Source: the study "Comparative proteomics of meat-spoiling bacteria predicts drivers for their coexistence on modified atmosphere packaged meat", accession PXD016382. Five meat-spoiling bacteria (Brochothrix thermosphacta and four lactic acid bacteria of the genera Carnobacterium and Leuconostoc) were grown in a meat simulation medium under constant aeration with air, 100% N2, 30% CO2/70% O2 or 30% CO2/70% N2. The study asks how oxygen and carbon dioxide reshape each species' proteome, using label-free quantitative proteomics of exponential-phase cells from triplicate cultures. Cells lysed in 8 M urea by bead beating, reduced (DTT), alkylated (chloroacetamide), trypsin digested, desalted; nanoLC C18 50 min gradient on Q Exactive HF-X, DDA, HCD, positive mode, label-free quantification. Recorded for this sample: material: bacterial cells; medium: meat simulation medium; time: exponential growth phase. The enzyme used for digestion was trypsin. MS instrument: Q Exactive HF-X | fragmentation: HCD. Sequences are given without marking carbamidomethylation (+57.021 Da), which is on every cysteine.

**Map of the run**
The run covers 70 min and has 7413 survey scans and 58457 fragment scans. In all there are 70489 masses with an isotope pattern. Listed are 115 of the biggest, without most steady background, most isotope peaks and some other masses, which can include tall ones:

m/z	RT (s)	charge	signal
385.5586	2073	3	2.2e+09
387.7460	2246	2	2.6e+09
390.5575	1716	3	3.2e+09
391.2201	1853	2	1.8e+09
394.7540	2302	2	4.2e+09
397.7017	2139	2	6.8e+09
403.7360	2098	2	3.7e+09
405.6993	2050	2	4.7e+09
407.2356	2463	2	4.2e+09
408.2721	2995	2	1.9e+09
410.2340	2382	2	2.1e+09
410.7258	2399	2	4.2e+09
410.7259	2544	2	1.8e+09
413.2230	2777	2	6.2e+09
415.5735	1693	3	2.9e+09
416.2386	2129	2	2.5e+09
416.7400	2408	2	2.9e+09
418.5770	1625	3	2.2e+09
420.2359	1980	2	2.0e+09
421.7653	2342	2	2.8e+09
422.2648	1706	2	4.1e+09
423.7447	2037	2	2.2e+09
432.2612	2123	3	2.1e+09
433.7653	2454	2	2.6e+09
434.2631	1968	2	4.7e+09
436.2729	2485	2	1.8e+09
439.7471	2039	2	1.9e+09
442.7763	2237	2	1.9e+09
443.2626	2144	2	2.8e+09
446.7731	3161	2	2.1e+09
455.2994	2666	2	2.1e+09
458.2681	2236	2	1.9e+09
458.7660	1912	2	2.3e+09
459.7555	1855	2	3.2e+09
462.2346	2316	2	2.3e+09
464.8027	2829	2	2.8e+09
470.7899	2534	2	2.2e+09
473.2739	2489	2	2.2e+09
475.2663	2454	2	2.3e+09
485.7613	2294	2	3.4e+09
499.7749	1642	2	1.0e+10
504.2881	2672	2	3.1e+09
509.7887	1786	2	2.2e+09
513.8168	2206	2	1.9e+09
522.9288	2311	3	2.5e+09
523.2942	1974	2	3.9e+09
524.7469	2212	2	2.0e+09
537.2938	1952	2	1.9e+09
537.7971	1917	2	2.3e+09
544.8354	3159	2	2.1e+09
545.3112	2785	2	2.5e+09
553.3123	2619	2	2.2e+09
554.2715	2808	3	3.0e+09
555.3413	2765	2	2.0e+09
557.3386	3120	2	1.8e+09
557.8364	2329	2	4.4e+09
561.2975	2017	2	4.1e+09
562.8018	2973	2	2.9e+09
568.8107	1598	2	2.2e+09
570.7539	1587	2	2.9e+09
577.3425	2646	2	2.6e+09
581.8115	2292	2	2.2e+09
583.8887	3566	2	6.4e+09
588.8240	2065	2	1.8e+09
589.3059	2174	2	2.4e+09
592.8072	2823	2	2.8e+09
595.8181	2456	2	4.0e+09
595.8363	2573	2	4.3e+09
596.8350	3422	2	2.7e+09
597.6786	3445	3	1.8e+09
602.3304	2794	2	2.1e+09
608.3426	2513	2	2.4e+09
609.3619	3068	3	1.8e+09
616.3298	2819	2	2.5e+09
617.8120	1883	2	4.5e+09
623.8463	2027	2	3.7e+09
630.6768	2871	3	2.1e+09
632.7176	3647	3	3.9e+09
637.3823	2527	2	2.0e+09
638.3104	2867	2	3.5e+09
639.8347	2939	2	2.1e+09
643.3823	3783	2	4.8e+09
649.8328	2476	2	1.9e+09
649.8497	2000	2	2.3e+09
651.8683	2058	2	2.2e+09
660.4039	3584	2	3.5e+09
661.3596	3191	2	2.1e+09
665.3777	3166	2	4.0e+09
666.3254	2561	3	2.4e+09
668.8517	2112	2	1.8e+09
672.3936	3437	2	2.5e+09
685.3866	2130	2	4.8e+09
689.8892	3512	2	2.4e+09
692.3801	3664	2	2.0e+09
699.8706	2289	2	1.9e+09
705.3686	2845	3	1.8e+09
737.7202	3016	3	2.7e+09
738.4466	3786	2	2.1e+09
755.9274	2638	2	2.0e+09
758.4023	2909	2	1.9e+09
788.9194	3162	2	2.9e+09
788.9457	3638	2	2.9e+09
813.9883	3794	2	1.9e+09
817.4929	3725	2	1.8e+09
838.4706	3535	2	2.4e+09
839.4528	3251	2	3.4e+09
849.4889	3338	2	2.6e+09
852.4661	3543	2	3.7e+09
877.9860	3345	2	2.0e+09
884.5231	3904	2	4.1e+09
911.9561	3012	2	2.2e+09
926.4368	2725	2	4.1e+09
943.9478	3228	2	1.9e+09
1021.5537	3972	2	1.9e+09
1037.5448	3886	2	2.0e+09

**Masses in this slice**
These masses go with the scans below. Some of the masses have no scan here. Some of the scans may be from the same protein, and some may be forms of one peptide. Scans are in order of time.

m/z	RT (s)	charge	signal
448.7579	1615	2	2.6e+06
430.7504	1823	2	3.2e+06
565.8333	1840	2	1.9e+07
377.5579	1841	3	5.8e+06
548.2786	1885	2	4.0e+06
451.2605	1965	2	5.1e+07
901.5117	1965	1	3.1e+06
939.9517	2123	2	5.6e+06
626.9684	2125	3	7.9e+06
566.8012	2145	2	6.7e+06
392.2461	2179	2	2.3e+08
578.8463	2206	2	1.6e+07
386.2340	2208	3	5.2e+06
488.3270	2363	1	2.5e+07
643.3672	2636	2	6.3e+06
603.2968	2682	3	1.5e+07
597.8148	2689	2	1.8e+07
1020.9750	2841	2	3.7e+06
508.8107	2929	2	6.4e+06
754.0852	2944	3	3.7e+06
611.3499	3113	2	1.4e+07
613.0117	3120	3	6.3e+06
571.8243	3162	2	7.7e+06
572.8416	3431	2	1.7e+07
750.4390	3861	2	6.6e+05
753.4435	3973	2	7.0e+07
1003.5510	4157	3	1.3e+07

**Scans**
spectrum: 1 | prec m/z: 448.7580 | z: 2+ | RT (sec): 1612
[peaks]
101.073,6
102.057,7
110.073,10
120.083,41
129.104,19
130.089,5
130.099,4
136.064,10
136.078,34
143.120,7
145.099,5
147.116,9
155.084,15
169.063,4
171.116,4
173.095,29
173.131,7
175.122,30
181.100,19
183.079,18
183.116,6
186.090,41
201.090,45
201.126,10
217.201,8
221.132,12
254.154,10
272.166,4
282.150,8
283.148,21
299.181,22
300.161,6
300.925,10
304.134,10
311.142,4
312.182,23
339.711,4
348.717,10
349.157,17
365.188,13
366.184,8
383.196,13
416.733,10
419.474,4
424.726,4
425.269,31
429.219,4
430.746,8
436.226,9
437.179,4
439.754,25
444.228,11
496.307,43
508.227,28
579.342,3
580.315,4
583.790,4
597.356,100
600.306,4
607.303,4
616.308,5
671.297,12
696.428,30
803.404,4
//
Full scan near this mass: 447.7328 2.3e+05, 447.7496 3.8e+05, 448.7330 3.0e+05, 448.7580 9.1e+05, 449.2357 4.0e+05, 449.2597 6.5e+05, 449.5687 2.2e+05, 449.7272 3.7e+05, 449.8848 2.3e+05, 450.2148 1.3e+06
ID: EAVTALHR
Chance of being right: 99%
Alternatives: none found
Source protein: Copper-exporting P-type ATPase (CNY62_07920, A0A1D2LYV5)
Assigned peaks:
  102.057 a1
  110.073 immonium H
  143.120 internal-AV-CO
  171.116 internal-AV
  173.095 a2
  173.131 internal-VT-CO
  175.122 y1
  183.079 b2-H2O
  183.116 internal-VT-H2O
  201.090 b2
  201.126 internal-VT
  272.166 a3
  282.150 b3-H2O
  299.181 y5++
  300.161 b3
  312.182 y2
  339.711 y6-H2O++
  348.717 y6++
  383.196 b4-H2O
  425.269 y3
  439.754 precursor-H2O++
  496.307 y4
  579.342 y5-H2O
  597.356 y5
  696.428 y6

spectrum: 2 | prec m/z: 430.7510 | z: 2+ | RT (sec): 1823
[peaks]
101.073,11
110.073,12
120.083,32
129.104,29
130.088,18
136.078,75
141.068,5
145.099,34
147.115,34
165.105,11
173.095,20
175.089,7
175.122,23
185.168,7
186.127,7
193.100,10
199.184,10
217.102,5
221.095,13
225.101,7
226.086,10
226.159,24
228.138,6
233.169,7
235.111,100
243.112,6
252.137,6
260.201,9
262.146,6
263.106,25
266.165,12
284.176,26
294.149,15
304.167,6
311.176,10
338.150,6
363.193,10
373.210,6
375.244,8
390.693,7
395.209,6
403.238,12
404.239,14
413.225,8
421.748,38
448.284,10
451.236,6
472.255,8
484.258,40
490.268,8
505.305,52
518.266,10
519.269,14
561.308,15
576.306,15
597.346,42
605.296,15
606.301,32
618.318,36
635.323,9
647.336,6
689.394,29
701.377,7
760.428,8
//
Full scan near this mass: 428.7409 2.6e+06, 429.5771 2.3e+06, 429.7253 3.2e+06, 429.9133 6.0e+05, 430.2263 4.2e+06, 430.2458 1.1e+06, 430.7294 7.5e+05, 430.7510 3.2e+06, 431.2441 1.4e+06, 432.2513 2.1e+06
ID: QNIGSTLK
Chance of being right: 99%
Alternatives: none found
Source protein: beta-N-acetylhexosaminidase (CNY62_00435, A0A1D2LK72)
Assigned peaks:
  101.073 a1
  129.104 y1-H2O
  130.088 y1-NH3
  147.115 y1
  225.101 b2-H2O
  226.086 b2-NH3
  243.112 b2
  260.201 y2
  395.209 b4-H2O
  413.225 b4
  421.748 precursor-H2O++
  448.284 y4
  505.305 y5

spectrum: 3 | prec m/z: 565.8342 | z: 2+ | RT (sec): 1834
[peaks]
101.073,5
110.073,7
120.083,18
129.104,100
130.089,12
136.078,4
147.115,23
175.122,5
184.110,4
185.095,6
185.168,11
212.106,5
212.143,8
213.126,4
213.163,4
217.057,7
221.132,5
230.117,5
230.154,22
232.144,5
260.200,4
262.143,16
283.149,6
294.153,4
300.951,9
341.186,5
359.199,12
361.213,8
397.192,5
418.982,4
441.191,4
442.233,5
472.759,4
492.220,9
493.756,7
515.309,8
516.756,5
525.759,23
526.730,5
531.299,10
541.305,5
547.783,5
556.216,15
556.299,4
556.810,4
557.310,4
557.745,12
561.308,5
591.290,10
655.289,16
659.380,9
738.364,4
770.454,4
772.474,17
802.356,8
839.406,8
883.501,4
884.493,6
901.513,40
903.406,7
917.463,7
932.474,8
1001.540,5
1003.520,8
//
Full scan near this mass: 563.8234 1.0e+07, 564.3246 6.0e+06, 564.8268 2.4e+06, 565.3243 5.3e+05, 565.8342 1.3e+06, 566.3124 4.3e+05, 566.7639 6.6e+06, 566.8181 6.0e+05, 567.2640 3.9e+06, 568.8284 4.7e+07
ID: TKELQAVVDK
Chance of being right: 99%
Alternatives: none found
Source protein: Chaperone protein ClpB (clpB, A0A1D2LWE4)
Assigned peaks:
  101.073 immonium Q
  129.104 y1-H2O
  130.089 y1-NH3
  147.115 y1
  212.143 b2-H2O
  213.126 b2-NH3
  230.154 b2
  262.143 y2
  341.186 b3-H2O
  359.199 b3
  361.213 y3
  515.309 y9++
  659.380 y6
  770.454 b7
  772.474 y7
  883.501 y8-H2O
  884.493 y8-NH3
  901.513 y8
Likely co-fragmented peptide: QTTFVDM(+15.99)M(+15.99)K/2 at m/z 566.76, with b2 230.117, y2 294.153, y3 441.191, y4 556.216, y5 655.289, y6 802.356, y7 903.406

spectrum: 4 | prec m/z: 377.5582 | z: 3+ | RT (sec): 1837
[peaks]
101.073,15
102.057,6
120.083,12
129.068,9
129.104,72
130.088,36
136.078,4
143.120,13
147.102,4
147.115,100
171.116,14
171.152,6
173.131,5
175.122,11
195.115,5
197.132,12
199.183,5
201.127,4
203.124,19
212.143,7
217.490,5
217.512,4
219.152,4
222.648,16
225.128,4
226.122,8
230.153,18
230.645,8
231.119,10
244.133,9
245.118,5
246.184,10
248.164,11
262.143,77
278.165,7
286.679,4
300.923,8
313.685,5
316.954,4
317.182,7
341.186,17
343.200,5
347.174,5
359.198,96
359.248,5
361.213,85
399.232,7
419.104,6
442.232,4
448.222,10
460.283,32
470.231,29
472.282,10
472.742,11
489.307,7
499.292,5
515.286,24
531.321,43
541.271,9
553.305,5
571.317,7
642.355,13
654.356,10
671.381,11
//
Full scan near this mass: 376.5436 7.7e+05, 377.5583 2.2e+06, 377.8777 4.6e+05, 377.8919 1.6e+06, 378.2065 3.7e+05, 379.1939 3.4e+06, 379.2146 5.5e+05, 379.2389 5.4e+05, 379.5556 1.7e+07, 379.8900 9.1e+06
Same neutral mass as scan 3, in a different charge state and at about the same time. Recurring here: that scan's b2, b3, y1, y2 and y3.
ID: TKELQAVVDK
Chance of being right: 99%
Alternatives: none found
Source protein: Chaperone protein ClpB (clpB, A0A1D2LWE4)
Assigned peaks:
  101.073 immonium Q
  102.057 immonium E
  129.104 y1-H2O
  130.088 y1-NH3
  143.120 internal-AV-CO
  147.115 y1
  171.116 internal-AV
  212.143 b2-H2O
  230.153 b2
  230.645 y4++
  244.133 y2-H2O
  245.118 y2-NH3
  262.143 y2
  341.186 b3-H2O
  343.200 y3-H2O
  359.198 b3
  361.213 y3
  442.232 internal-ELQA
  460.283 y4
  472.282 b4
  499.292 internal-KELQ
  531.321 y5
  642.355 y6-NH3
  654.356 b6-NH3
  671.381 b6

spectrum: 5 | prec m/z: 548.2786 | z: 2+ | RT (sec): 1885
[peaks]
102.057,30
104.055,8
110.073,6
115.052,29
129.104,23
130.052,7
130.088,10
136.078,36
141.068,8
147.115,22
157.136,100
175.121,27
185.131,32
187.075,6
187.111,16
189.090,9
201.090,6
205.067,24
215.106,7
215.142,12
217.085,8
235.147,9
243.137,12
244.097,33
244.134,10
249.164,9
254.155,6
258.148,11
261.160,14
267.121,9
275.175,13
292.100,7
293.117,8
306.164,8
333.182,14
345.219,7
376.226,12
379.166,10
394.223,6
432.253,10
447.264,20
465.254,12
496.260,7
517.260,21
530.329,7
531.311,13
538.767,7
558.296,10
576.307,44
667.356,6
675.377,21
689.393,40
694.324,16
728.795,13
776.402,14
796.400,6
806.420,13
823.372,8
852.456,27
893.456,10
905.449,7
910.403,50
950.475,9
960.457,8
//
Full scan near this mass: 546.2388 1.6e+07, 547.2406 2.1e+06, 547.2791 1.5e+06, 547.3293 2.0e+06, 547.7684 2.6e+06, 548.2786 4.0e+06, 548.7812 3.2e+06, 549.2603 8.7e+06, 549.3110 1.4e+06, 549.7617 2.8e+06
ID: GGEYLEATQK
Chance of being right: 99%
Alternatives: none found
Source protein: Copper-exporting P-type ATPase (CNY62_07920, A0A1D2LYV5)
Assigned peaks:
  102.057 immonium E
  115.052 b2
  129.104 y1-H2O
  130.088 y1-NH3
  136.078 immonium Y
  147.115 y1
  244.097 b3
  258.148 y2-NH3
  275.175 y2
  376.226 y3
  447.264 y4
  558.296 y5-H2O
  576.307 y5
  689.393 y6
  852.456 y7
Likely co-fragmented peptide: M(+15.99)GSMGSVVGEK/2 at m/z 549.26, with b2 205.067, b3 292.100, y3 333.182, y4 432.253, y7 675.377, y8 806.420, y9 893.456, y10 950.475

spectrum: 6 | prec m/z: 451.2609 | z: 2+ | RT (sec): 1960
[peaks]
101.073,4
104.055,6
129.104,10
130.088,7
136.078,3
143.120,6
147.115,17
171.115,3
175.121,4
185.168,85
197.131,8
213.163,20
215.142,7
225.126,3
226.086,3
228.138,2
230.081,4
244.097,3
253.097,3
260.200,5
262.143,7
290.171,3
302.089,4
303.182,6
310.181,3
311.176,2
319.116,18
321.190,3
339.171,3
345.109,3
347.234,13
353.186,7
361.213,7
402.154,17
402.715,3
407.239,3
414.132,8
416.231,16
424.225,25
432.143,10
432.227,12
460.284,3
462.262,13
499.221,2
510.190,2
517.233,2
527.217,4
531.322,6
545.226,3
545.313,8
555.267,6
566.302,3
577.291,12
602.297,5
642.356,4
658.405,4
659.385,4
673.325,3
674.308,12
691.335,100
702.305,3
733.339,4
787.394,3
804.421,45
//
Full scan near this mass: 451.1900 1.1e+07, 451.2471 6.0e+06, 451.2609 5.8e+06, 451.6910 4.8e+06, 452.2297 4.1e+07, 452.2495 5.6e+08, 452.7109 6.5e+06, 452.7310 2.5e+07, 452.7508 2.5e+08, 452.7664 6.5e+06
Against scan 4, the neutral mass is about 229.15 Da lighter. Shared peaks include that scan's y1, y2, y3, y4 and y5.
ID: ELQAVVDK
Chance of being right: 90%
Alternatives: none found
Source protein: Chaperone protein ClpB (clpB, A0A1D2LWE4)
Assigned peaks:
  101.073 immonium Q
  129.104 y1-H2O
  130.088 y1-NH3
  147.115 y1
  215.142 a2
  225.126 b2-H2O
  262.143 y2
  321.190 y6-H2O++
  353.186 b3-H2O
  361.213 y3
  424.225 b4-H2O
  460.284 y4
  531.322 y5
  642.356 y6-NH3
  659.385 y6
Likely co-fragmented peptide: VLNDDSLK/2 at m/z 452.25, with b2 213.163, y2 260.200, y3 347.234, y4 462.262, y5 577.291, y6 691.335, y7 804.421

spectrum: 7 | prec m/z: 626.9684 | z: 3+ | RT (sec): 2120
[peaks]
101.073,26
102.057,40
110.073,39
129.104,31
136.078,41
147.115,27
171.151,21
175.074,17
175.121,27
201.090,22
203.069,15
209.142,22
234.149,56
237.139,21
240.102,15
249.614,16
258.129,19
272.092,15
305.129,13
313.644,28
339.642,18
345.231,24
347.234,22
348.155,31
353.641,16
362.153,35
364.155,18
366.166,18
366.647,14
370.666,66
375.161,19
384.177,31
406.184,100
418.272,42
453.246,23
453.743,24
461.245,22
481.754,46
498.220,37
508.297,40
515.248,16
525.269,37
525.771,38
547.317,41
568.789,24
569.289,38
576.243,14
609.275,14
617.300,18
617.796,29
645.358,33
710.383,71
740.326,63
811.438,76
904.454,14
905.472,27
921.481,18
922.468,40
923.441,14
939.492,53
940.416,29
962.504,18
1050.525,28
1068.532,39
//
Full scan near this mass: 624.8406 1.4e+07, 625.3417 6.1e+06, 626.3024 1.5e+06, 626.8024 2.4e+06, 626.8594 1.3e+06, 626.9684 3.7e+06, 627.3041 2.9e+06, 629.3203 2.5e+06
ID: HVM(+15.99)NQNAEQTYEALSK
Chance of being right: 99%
Alternatives: none found
Source protein: Chaperone protein ClpB (clpB, A0A1D2LWE4)
Assigned peaks:
  101.073 immonium Q
  102.057 immonium E
  110.073 immonium H
  129.104 y1-H2O
  136.078 immonium Y
  147.115 y1
  201.090 internal-AE
  209.142 a2
  234.149 y2
  237.139 b2
  249.614 b4++
  305.129 b5-NH3++
  313.644 b5++
  347.234 y3
  362.153 b6-NH3++
  364.155 internal-YEA
  366.166 b3-H2O
  370.666 b6++
  384.177 b3
  406.184 b7++
  418.272 y4
  461.245 y8-H2O++
  498.220 b4
  525.771 y9-H2O++
  547.317 y5
  710.383 y6
  740.326 b6
  811.438 y7
  921.481 y8-H2O
  922.468 y8-NH3
  939.492 y8
  940.416 b8
  1050.525 y9-H2O
  1068.532 y9
Likely co-fragmented peptide: DSSGPYHYGLR/2 at m/z 626.30, with y1 175.121, b2 203.069, y3 345.231, y4 508.297, y5 645.358, y7 905.472, y8 962.504

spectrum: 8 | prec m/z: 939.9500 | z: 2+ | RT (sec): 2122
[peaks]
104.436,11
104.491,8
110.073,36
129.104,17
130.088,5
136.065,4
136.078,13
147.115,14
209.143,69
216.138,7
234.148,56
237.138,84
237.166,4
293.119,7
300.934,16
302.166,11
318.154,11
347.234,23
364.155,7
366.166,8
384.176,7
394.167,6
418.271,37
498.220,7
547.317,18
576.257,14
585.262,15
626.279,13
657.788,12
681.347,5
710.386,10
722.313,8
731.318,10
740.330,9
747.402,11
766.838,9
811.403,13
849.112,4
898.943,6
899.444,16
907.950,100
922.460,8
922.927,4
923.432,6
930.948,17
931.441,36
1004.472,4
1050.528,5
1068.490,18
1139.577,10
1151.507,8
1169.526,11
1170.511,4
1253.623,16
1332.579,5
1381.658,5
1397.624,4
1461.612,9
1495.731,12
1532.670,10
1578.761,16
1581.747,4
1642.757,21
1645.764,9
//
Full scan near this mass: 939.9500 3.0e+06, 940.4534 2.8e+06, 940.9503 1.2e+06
Same neutral mass as scan 7, at another charge and at about the same time. Recurring here: that scan's b4, b6, y1, y2, y3, y4, y5 and y6.
ID: HVM(+15.99)NQNAEQTYEALSK
Chance of being right: 99%
Alternatives: none found
Source protein: Chaperone protein ClpB (clpB, A0A1D2LWE4)
Assigned peaks:
  110.073 immonium H
  129.104 y1-H2O
  130.088 y1-NH3
  136.078 immonium Y
  147.115 y1
  209.143 a2
  216.138 y2-H2O
  234.148 y2
  237.138 b2
  293.119 internal-YE
  347.234 y3
  364.155 internal-YEA
  366.166 b3-H2O
  384.176 b3
  394.167 internal-TYE
  418.271 y4
  498.220 b4
  547.317 y5
  576.257 b10-H2O++
  585.262 b10++
  626.279 b5
  657.788 b11-H2O++
  710.386 y6
  722.313 b6-H2O
  731.318 b12++
  740.330 b6
  766.838 b13++
  907.950 precursor-CH4SO++
  922.460 y8-NH3
  930.948 precursor-H2O++
  931.441 precursor-NH3++
  1004.472 b9-CH4SO
  1050.528 y9-H2O
  1139.577 y10
  1151.507 b10-H2O
  1169.526 b10
  1253.623 y11
  1332.579 b11
  1397.624 b12-CH4SO
  1461.612 b12
  1495.731 y13
  1532.670 b13
  1578.761 y14-CH4SO
  1581.747 b14-CH4SO
  1642.757 y14
  1645.764 b14

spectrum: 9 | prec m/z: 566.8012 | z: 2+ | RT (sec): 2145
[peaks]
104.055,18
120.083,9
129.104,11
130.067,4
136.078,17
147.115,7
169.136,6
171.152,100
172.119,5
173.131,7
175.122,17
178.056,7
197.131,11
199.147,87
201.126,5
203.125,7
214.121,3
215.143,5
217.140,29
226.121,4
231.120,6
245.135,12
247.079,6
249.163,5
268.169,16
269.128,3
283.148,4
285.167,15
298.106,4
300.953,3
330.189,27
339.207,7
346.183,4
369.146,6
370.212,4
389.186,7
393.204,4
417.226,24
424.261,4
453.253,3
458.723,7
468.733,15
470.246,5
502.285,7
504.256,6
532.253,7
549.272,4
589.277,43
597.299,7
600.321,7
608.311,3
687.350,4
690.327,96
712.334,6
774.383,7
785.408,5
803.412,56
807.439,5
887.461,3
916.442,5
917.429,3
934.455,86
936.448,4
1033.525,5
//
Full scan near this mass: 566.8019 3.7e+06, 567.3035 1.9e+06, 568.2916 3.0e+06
ID: VVMLTGDNQR
Chance of being right: 99%
Alternatives: none found
Source protein: Copper-exporting P-type ATPase (CNY62_07920, A0A1D2LYV5)
Assigned peaks:
  104.055 immonium M
  171.152 a2
  175.122 y1
  197.131 internal-LT-H2O
  199.147 b2
  203.125 internal-VM-CO
  215.143 internal-LT
  217.140 internal-ML-CO
  231.120 internal-VM
  245.135 internal-ML
  330.189 b3
  346.183 internal-MLT
  393.204 y7-H2O++
  417.226 y3
  458.723 y8-H2O++
  532.253 y4
  589.277 y5
  690.327 y6
  785.408 y7-H2O
  803.412 y7
  916.442 y8-H2O
  917.429 y8-NH3
  934.455 y8
  1033.525 y9

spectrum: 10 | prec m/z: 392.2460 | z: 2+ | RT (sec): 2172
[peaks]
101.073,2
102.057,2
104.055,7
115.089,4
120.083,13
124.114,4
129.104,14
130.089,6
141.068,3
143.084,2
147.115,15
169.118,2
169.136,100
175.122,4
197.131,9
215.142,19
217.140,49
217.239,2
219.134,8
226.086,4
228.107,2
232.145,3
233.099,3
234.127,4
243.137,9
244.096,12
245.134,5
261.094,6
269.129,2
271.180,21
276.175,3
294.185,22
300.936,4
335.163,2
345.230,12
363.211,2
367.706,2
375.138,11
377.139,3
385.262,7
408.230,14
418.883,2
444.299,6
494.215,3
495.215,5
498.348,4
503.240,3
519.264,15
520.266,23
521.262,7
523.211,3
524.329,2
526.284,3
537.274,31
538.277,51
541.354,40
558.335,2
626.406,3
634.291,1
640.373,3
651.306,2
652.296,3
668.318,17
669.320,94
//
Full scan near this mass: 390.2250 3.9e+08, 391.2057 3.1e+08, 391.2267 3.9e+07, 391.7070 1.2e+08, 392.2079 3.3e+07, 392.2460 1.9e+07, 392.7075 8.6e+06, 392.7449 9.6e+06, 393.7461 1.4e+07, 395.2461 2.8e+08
ID: IEPVIGR
Chance of being right: 98%
Alternatives: none found
Source protein: Chaperone protein ClpB (clpB, A0A1D2LWE4)
Assigned peaks:
  102.057 immonium E
  175.122 y1
  215.142 a2
  232.145 y2
  243.137 b2
  271.180 y5++
  345.230 y3
  444.299 y4
  524.329 y5-NH3
  541.354 y5

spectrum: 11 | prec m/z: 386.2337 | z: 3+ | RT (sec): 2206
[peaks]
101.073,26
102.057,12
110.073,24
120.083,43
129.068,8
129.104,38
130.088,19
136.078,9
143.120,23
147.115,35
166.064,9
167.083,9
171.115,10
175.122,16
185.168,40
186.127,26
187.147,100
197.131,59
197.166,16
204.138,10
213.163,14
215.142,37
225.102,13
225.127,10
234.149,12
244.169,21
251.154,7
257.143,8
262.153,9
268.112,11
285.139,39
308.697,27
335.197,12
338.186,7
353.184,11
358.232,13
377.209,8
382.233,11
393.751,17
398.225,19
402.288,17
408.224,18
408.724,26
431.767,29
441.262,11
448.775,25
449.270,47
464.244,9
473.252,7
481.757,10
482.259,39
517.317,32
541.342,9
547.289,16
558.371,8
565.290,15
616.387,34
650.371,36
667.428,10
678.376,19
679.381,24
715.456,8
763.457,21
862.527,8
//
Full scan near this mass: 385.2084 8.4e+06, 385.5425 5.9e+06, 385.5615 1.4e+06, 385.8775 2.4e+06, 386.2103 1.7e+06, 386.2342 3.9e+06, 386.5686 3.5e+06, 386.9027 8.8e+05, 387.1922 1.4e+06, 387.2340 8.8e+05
Against scan 6, the neutral mass is about 255.17 Da heavier. Moved by the same mass: scan 6's y1 to 402.288 (y3 here), y2 to 517.317 (y4 here), y3 to 616.387 (y5 here), y4 to 715.456 (y6 here).
ID: ELQAVVDKVR
Chance of being right: 99%
Alternatives: none found
Source protein: Chaperone protein ClpB (clpB, A0A1D2LWE4)
Assigned peaks:
  101.073 immonium Q
  102.057 a1
  175.122 y1
  215.142 a2
  225.127 b2-H2O
  308.697 y5++
  353.184 b3-H2O
  358.232 y6++
  393.751 y7++
  402.288 y3
  448.775 y8-H2O++
  449.270 y8-NH3++
  517.317 y4
  616.387 y5
  715.456 y6

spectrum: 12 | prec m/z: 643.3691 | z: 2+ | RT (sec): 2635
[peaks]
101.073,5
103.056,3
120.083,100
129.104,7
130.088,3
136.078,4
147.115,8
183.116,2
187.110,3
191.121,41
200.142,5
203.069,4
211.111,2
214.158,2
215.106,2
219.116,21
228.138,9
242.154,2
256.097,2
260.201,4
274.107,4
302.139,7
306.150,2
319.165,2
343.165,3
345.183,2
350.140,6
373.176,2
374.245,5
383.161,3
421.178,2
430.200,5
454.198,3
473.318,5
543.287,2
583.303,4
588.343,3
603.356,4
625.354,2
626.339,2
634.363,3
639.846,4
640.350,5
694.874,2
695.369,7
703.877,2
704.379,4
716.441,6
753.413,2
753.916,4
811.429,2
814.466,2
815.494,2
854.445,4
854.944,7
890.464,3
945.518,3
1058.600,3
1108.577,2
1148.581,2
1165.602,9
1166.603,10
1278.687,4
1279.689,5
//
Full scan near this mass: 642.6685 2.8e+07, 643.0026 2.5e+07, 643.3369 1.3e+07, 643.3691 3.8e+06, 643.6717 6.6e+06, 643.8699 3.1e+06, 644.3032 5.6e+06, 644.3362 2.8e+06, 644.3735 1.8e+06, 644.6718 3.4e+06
ID: QVGDAVIGATLNK
Chance of being right: 98%
Alternatives: none found
Source protein: Copper-exporting P-type ATPase (CNY62_07920, A0A1D2LYV5)
Assigned peaks:
  101.073 a1
  129.104 y1-H2O
  130.088 y1-NH3
  147.115 y1
  200.142 a2
  211.111 b2-NH3
  228.138 b2
  374.245 y3
  383.161 b4-NH3
  454.198 b5-NH3
  603.356 y6
  634.363 precursor-H2O++
  716.441 y7
  1058.600 y11

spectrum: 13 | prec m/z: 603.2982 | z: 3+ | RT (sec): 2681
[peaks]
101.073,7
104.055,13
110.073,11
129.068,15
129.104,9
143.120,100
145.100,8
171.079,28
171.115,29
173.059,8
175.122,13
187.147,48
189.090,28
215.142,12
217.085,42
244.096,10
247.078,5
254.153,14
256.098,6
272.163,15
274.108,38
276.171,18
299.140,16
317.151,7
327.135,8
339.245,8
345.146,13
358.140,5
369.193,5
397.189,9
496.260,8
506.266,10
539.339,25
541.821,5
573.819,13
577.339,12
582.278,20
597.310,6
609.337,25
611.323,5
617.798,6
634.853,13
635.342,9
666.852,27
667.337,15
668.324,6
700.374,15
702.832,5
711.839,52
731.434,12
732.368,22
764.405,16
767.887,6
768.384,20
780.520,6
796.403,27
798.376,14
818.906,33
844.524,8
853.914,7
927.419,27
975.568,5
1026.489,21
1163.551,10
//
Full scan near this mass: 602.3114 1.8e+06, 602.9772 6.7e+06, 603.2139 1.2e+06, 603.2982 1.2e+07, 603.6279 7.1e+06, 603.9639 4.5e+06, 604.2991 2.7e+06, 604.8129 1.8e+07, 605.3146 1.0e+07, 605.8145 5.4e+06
ID: TDGAMDAGNMLKPM(+15.99)LAR
Chance of being right: 99%
Alternatives: none found
Source protein: Chaperone protein ClpB (clpB, A0A1D2LWE4)
Assigned peaks:
  104.055 immonium M
  175.122 y1
  189.090 a2
  217.085 b2
  244.096 internal-DGA
  256.098 b3-H2O
  274.108 b3
  317.151 a4
  327.135 b4-H2O
  339.245 internal-LKP
  345.146 b4
  358.140 internal-DAGN
  539.339 y5-CH4SO
  541.821 y10-CH4SO++
  573.819 y10++
  577.339 y11-CH4SO++
  609.337 y11++
  634.853 y12-CH4SO++
  666.852 y12++
  700.374 y13-CH4SO++
  731.434 y6
  732.368 y13++
  764.405 y15-CH4SO++
  767.887 y14++
  780.520 y7-CH4SO
  796.403 y15++
  844.524 y7
  853.914 y16++
  975.568 y8
Likely co-fragmented peptide: GITISTAHVEYETETR/3 at m/z 602.98, with b2 171.115, b3 272.163, y2 276.171, y4 506.266, y6 798.376, y7 927.419, y8 1026.489, y9 1163.551

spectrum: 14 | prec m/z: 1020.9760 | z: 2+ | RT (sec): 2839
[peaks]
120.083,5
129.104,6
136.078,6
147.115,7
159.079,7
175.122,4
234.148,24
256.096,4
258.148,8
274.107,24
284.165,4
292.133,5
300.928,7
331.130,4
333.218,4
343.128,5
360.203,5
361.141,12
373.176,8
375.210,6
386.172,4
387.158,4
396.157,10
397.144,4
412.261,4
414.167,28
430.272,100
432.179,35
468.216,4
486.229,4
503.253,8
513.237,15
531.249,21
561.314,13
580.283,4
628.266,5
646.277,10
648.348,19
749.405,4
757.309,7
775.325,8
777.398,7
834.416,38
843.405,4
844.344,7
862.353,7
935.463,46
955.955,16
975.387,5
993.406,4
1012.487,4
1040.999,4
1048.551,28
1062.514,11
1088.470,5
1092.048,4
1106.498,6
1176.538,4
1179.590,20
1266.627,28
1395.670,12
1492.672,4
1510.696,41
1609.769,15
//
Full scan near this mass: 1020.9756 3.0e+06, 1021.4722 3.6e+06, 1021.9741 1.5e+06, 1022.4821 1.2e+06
ID: TGDSAVDESMLTGESMPVSK
Chance of being right: 99%
Alternatives: none found
Source protein: Copper-exporting P-type ATPase (CNY62_07920, A0A1D2LYV5)
Assigned peaks:
  129.104 y1-H2O
  147.115 y1
  159.079 b2
  234.148 y2
  256.096 b3-H2O
  258.148 internal-SAV
  274.107 b3
  284.165 internal-PVS
  331.130 internal-GDSA
  333.218 y3
  343.128 b4-H2O
  361.141 b4
  373.176 internal-DSAV
  412.261 y4-H2O
  414.167 b5-H2O
  430.272 y4
  432.179 b5
  503.253 a6
  513.237 b6-H2O
  531.249 b6
  561.314 y5
  628.266 b7-H2O
  646.277 b7
  648.348 y6
  757.309 b8-H2O
  775.325 b8
  777.398 y7
  834.416 y8
  844.344 b9-H2O
  862.353 b9
  935.463 y9
  975.387 b10-H2O
  993.406 b10
  1048.551 y10
  1088.470 b11-H2O
  1179.590 y11
  1266.627 y12
  1395.670 y13
  1510.696 y14
  1609.769 y15

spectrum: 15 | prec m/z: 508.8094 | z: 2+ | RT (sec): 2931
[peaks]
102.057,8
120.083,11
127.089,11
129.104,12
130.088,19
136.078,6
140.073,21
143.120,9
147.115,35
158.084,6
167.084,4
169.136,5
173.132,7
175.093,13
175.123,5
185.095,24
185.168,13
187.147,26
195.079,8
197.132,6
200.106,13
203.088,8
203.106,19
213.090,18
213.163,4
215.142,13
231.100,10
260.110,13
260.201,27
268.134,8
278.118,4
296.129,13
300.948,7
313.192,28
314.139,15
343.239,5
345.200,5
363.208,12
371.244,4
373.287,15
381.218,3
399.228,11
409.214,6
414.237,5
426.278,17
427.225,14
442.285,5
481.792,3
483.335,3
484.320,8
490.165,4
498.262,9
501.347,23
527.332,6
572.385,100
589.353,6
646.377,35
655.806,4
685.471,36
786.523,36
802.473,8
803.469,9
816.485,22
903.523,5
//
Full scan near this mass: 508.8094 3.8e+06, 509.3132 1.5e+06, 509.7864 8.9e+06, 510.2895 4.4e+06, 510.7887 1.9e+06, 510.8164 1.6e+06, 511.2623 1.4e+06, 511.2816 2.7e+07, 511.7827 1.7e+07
ID: ETTLAQIIK
Chance of being right: 99%
Alternatives: none found
Source protein: Copper-exporting P-type ATPase (CNY62_07920, A0A1D2LYV5)
Assigned peaks:
  102.057 a1
  129.104 y1-H2O
  130.088 y1-NH3
  147.115 y1
  187.147 internal-TL-CO
  197.132 internal-TL-H2O
  200.106 internal-AQ
  203.106 a2
  213.090 b2-H2O
  215.142 internal-TL
  231.100 b2
  260.201 y2
  313.192 internal-LAQ
  314.139 b3-H2O
  343.239 y6++
  373.287 y3
  426.278 internal-LAQI
  427.225 b4-H2O
  483.335 y4-H2O
  484.320 y4-NH3
  498.262 b5-H2O
  501.347 y4
  572.385 y5
  685.471 y6
  786.523 y7

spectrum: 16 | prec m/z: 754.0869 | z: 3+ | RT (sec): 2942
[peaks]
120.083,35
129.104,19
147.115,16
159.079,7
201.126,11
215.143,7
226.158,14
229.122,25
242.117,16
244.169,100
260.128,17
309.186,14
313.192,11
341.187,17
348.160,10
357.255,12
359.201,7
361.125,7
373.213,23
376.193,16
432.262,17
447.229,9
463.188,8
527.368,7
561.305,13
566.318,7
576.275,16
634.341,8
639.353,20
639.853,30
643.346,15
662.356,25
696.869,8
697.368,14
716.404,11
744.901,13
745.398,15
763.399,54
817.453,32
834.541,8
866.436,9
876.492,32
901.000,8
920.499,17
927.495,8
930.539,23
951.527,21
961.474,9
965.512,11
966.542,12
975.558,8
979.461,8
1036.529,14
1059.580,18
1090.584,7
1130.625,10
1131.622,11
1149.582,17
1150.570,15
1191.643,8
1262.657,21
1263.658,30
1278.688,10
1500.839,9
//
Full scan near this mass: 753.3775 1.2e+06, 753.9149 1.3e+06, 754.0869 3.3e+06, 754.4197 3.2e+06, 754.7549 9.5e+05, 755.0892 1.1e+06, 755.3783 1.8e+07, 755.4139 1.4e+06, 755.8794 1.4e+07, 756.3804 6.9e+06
ID: TGTVTN(+0.98)GKPVLTDVITTEGVTR
Chance of being right: 95%
Alternatives: none found
Source protein: Copper-exporting P-type ATPase (CNY62_07920, A0A1D2LYV5)
Assigned peaks:
  159.079 b2
  242.117 b3-H2O
  260.128 b3
  341.187 b4-H2O
  359.201 b4
  432.262 y4
  561.305 y5
  634.341 b13-H2O++
  643.346 b13++
  662.356 y6
  745.398 y7-H2O
  763.399 y7
  876.492 y8
  901.000 y17++
  951.527 y18++
  975.558 y9
  1090.584 y10
  1130.625 precursor++
  1191.643 y11
  1500.839 y14

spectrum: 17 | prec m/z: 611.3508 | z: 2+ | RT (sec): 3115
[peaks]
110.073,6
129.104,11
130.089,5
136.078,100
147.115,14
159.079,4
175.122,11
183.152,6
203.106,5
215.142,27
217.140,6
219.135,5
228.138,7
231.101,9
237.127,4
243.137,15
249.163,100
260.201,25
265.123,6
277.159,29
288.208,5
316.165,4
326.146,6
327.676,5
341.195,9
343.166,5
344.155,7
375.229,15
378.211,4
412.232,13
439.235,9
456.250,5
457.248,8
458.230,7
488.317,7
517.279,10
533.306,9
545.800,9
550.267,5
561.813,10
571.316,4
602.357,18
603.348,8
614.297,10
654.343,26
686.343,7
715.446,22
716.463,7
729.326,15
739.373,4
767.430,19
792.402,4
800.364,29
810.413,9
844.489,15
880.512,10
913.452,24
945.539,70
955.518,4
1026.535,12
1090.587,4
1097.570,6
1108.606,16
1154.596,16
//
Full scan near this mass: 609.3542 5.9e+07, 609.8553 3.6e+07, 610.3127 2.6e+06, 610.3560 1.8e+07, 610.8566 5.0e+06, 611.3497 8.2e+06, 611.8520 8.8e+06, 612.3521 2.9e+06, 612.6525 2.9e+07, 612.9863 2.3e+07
ID: IYTELNIDLK
Chance of being right: 99%
Alternatives: none found
Source protein: Chaperone protein ClpB (clpB, A0A1D2LWE4)
Assigned peaks:
  129.104 y1-H2O
  130.089 y1-NH3
  136.078 immonium Y
  147.115 y1
  203.106 internal-TE-CO
  215.142 internal-EL-CO
  228.138 internal-LN
  231.101 internal-TE
  237.127 internal-YT-CO
  243.137 internal-EL
  249.163 a2
  260.201 y2
  265.123 internal-YT
  277.159 b2
  343.166 internal-NID
  375.229 y3
  378.211 b3
  456.250 internal-LNID
  458.230 internal-TELN
  488.317 y4
  545.800 y9-H2O++
  602.357 y5
  715.446 y6
  844.489 y7
  945.539 y8
  1090.587 y9-H2O
  1108.606 y9

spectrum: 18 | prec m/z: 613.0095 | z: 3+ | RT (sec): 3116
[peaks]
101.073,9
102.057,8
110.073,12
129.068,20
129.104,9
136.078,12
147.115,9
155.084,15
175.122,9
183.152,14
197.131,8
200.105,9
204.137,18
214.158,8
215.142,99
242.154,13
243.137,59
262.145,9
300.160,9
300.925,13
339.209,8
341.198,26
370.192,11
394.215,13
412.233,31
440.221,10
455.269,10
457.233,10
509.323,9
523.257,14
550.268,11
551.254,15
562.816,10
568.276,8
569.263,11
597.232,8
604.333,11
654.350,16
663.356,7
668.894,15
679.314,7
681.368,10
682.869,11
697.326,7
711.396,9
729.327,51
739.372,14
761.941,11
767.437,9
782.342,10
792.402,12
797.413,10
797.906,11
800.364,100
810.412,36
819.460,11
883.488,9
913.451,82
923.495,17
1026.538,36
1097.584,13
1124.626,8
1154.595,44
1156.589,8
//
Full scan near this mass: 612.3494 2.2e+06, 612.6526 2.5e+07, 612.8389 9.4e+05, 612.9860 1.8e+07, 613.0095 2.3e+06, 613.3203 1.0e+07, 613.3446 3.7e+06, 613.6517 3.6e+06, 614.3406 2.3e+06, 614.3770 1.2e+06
ID: AGADSVLVSHNIINAIDK
Chance of being right: 90%
Alternatives: none found
Source protein: beta-N-acetylhexosaminidase (CNY62_00435, A0A1D2LK72)
Assigned peaks:
  101.073 a2
  110.073 immonium H
  129.068 b2
  129.104 y1-H2O
  147.115 y1
  200.105 b3
  262.145 y2
  562.816 y10++
  668.894 y12++
  761.941 y14++
  819.460 y15++
  883.488 y17++
  1124.626 y10
Likely co-fragmented peptide: IEGDGPIGAIIADSDAHGK/3 at m/z 612.65, with y2 204.137, b2 243.137, b3 300.160, y3 341.198, b6 569.263, y7 729.327, b8 739.372, y8 800.364, b9 810.412, y9 913.451, b10 923.495, y10 1026.538, y11 1097.584, y12 1154.595

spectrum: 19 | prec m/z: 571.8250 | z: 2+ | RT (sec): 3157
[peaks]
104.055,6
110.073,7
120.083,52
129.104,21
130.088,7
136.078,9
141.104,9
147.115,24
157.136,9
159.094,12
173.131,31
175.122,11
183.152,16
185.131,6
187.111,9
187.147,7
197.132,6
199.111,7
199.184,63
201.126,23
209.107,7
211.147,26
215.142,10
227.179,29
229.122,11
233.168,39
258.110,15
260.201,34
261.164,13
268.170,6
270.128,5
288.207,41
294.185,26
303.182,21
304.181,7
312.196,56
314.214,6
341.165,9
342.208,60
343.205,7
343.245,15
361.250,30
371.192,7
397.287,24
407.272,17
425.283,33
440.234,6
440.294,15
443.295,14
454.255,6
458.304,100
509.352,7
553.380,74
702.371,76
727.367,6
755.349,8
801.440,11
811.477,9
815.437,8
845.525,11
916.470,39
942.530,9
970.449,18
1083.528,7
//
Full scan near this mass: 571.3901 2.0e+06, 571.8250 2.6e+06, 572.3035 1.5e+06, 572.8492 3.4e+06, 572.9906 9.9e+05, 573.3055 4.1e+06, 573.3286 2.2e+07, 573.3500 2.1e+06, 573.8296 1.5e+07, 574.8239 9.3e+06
ID: LIDVPMADIR
Chance of being right: 99%
Alternatives: none found
Source protein: Copper-exporting P-type ATPase (CNY62_07920, A0A1D2LYV5)
Assigned peaks:
  104.055 immonium M
  175.122 y1
  199.184 a2
  227.179 b2
  288.207 y2
  314.214 a3
  342.208 b3
  702.371 y6
  801.440 y7
  916.470 y8

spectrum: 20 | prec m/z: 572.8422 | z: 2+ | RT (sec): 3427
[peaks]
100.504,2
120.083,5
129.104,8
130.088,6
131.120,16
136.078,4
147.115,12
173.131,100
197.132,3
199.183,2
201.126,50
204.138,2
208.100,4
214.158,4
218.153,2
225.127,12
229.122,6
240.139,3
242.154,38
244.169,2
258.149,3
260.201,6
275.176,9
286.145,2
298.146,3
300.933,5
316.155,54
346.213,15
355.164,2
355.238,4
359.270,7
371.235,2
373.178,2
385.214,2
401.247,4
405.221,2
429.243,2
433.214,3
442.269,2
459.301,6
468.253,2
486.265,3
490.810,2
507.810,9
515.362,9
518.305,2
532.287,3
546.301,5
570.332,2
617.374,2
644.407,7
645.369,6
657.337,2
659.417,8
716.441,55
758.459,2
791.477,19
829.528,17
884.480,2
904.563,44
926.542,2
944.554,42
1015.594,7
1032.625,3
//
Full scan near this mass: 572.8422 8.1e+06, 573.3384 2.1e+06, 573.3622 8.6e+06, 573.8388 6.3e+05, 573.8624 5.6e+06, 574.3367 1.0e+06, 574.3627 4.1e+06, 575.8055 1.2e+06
ID: SLDIGSLIAGAK
Chance of being right: 99%
Alternatives: none found
Source protein: Chaperone protein ClpB (clpB, A0A1D2LWE4)
Assigned peaks:
  129.104 y1-H2O
  130.088 y1-NH3
  147.115 y1
  173.131 a2
  201.126 b2
  218.153 y2
  229.122 internal-LD
  242.154 internal-IAG
  258.149 y3-NH3
  275.176 y3
  286.145 internal-DIG
  298.146 b3-H2O
  316.155 b3
  346.213 y4
  355.238 internal-LIAG
  371.235 internal-IGSL
  373.178 internal-DIGS
  401.247 a4
  429.243 b4
  442.269 y5-NH3
  459.301 y5
  468.253 b5-H2O
  486.265 b5
  659.417 y7
  716.441 y8
  829.528 y9
  926.542 y10-H2O
  944.554 y10

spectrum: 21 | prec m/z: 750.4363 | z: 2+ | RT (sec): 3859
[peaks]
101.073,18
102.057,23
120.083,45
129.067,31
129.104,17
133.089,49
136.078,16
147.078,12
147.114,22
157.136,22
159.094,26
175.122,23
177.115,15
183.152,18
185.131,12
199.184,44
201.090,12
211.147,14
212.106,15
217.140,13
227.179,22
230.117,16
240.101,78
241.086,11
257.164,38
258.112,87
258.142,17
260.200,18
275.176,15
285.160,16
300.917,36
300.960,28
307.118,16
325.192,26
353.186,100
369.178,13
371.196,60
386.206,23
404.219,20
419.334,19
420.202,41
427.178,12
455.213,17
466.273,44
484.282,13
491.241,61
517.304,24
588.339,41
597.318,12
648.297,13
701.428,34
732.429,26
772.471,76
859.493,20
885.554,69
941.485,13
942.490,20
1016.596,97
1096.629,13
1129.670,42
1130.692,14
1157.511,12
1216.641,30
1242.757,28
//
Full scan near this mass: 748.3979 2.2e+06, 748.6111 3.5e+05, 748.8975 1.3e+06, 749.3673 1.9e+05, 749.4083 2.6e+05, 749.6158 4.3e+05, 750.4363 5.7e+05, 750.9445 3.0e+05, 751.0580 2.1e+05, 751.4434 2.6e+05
ID: EQLLMLAIALEQK
Chance of being right: 90%
Alternatives: none found
Source protein: Copper-exporting P-type ATPase (CNY62_07920, A0A1D2LYV5)
Assigned peaks:
  101.073 immonium Q
  102.057 a1
  129.104 y1-H2O
  147.114 y1
  157.136 internal-LA-CO
  185.131 internal-LA
  199.184 internal-LL-CO
  227.179 internal-LL
  230.117 a2
  240.101 b2-H2O
  241.086 b2-NH3
  257.164 y2-H2O
  258.112 b2
  258.142 y2-NH3
  275.176 y2
  353.186 b3-H2O
  371.196 b3
  386.206 y3-H2O
  404.219 y3
  466.273 b4-H2O
  484.282 b4
  517.304 y4
  588.339 y5
  597.318 b5-H2O
  701.428 y6
  772.471 y7
  885.554 y8
  1016.596 y9
  1129.670 y10
  1242.757 y11

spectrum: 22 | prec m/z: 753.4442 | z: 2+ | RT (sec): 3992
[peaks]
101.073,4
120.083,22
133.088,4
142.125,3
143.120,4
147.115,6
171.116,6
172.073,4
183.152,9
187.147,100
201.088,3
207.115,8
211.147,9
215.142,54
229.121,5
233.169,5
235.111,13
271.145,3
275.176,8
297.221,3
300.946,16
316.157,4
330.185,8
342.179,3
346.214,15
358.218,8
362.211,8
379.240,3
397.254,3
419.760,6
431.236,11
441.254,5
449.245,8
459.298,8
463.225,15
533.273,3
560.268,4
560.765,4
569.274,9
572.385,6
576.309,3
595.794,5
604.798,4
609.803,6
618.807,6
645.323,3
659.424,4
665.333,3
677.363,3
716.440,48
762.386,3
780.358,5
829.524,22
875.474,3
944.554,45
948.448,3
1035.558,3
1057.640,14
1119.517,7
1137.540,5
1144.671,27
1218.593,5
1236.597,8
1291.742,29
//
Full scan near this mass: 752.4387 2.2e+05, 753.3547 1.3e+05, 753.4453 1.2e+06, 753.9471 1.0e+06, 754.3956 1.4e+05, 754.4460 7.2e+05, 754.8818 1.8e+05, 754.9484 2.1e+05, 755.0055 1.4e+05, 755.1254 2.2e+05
Against scan 20, this peptide measures about 361.20 Da heavier. The peaks in common include that scan's y1, y3, y4, y5, y7, y8, y9 and y10. Moved by the same mass: scan 20's b3 to 677.363 (b6 here).
ID: TIFSLDIGSLIAGAK
Chance of being right: 99%
Alternatives: none found
Source protein: Chaperone protein ClpB (clpB, A0A1D2LWE4)
Assigned peaks:
  120.083 immonium F
  143.120 internal-IG-CO
  147.115 y1
  171.116 internal-IG
  187.147 a2
  207.115 internal-FS-CO
  215.142 b2
  229.121 internal-LD
  235.111 internal-FS
  275.176 y3
  316.157 internal-SLD
  346.214 y4
  362.211 b3
  431.236 b4-H2O
  449.245 b4
  459.298 y5
  463.225 internal-FSLD
  572.385 y6
  659.424 y7
  677.363 b6
  716.440 y8
  829.524 y9
  944.554 y10
  1057.640 y11
  1144.671 y12
  1291.742 y13

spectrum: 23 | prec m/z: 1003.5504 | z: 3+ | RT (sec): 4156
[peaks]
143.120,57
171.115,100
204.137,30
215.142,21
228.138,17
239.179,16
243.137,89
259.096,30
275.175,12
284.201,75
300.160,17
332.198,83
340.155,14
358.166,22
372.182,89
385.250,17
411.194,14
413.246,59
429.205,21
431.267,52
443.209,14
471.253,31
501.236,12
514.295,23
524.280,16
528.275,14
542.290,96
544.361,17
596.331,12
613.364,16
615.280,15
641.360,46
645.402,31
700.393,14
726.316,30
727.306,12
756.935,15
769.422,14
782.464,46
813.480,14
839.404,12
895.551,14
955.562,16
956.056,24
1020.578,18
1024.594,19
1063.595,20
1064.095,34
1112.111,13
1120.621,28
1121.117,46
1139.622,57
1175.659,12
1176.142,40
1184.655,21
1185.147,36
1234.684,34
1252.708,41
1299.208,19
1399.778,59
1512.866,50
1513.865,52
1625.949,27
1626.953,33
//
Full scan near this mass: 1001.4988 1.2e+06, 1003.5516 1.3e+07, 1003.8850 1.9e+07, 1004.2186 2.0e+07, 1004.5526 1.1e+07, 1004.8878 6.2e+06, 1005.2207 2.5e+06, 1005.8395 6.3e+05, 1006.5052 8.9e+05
ID: AVLEEVQNSEGNIILFIDEIHTIVGAGK
Chance of being right: 99%
Alternatives: none found
Source protein: Chaperone protein ClpB (clpB, A0A1D2LWE4)
Assigned peaks:
  143.120 a2
  171.115 b2
  204.137 y2
  215.142 internal-TI
  228.138 internal-VQ
  243.137 internal-LE
  259.096 internal-EE
  275.175 y3
  284.201 b3
  332.198 y4
  340.155 internal-EEV-H2O
  358.166 internal-EEV
  372.182 internal-LEE
  385.250 a4
  413.246 b4
  431.267 y5
  471.253 internal-VLEE
  514.295 a5
  524.280 b5-H2O
  542.290 b5
  613.364 a6
  641.360 b6
  645.402 y7
  700.393 y13++
  756.935 y14++
  769.422 b7
  782.464 y8
  813.480 y15++
  895.551 y9
  955.562 y18++
  956.056 y18++ 13C
  1024.594 y10
  1063.595 y20++
  1064.095 y20++ 13C
  1112.111 y21-NH3++
  1120.621 y21++
  1121.117 y21++ 13C
  1139.622 y11
  1176.142 y22-NH3++
  1184.655 y22++
  1185.147 y22++ 13C
  1252.708 y12
  1399.778 y13
  1512.866 y14
  1513.865 y14 13C
  1625.949 y15
  1626.953 y15 13C

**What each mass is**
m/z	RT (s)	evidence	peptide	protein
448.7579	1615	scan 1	EAVTALHR	Copper-exporting P-type ATPase (A0A1D2LYV5)
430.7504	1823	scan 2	QNIGSTLK	beta-N-acetylhexosaminidase (A0A1D2LK72)
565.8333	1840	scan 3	TKELQAVVDK	clpB
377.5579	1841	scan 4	TKELQAVVDK	clpB
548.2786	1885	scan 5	GGEYLEATQK	Copper-exporting P-type ATPase (A0A1D2LYV5)
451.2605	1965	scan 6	ELQAVVDK	clpB
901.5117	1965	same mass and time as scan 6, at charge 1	ELQAVVDK	clpB
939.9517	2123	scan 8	HVM(+15.99)NQNAEQTYEALSK	clpB
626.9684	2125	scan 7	HVM(+15.99)NQNAEQTYEALSK	clpB
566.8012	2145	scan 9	VVMLTGDNQR	Copper-exporting P-type ATPase (A0A1D2LYV5)
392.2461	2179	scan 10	IEPVIGR	clpB
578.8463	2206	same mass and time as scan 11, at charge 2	ELQAVVDKVR	clpB
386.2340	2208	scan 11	ELQAVVDKVR	clpB
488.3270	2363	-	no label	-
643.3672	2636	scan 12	QVGDAVIGATLNK	Copper-exporting P-type ATPase (A0A1D2LYV5)
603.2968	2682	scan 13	TDGAMDAGNMLKPM(+15.99)LAR	clpB
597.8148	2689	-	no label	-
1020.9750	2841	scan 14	TGDSAVDESMLTGESMPVSK	Copper-exporting P-type ATPase (A0A1D2LYV5)
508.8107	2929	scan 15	ETTLAQIIK	Copper-exporting P-type ATPase (A0A1D2LYV5)
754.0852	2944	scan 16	TGTVTN(+0.98)GKPVLTDVITTEGVTR	Copper-exporting P-type ATPase (A0A1D2LYV5)
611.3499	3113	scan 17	IYTELNIDLK	clpB
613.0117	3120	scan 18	AGADSVLVSHNIINAIDK	beta-N-acetylhexosaminidase (A0A1D2LK72)
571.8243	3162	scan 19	LIDVPMADIR	Copper-exporting P-type ATPase (A0A1D2LYV5)
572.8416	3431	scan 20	SLDIGSLIAGAK	clpB
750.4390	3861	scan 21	EQLLMLAIALEQK	Copper-exporting P-type ATPase (A0A1D2LYV5)
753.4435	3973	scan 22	TIFSLDIGSLIAGAK	clpB
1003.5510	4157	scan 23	AVLEEVQNSEGNIILFIDEIHTIVGAGK	clpB

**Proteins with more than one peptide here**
- Scans 1, 5, 9, 12, 14, 15, 16, 19 and 21: 9 peptides of Copper-exporting P-type ATPase (CNY62_07920, A0A1D2LYV5). These scans cover residues 309-318, 339-371, 385-393, 483-492, 501-535, 635-642 and 647-656 of its 805 residues.
- Scans 2 and 18: 2 peptides of beta-N-acetylhexosaminidase (CNY62_00435, A0A1D2LK72). These scans cover residues 230-237 and 276-293 of its 395 residues.
- Scans 3, 4, 6, 7, 8, 10, 11, 13, 17, 20, 22 and 23: 10 peptides of Chaperone protein ClpB (clpB, A0A1D2LWE4). These scans cover residues 48-57, 132-143, 147-162, 176-182, 235-249 and 260-304 of its 862 residues.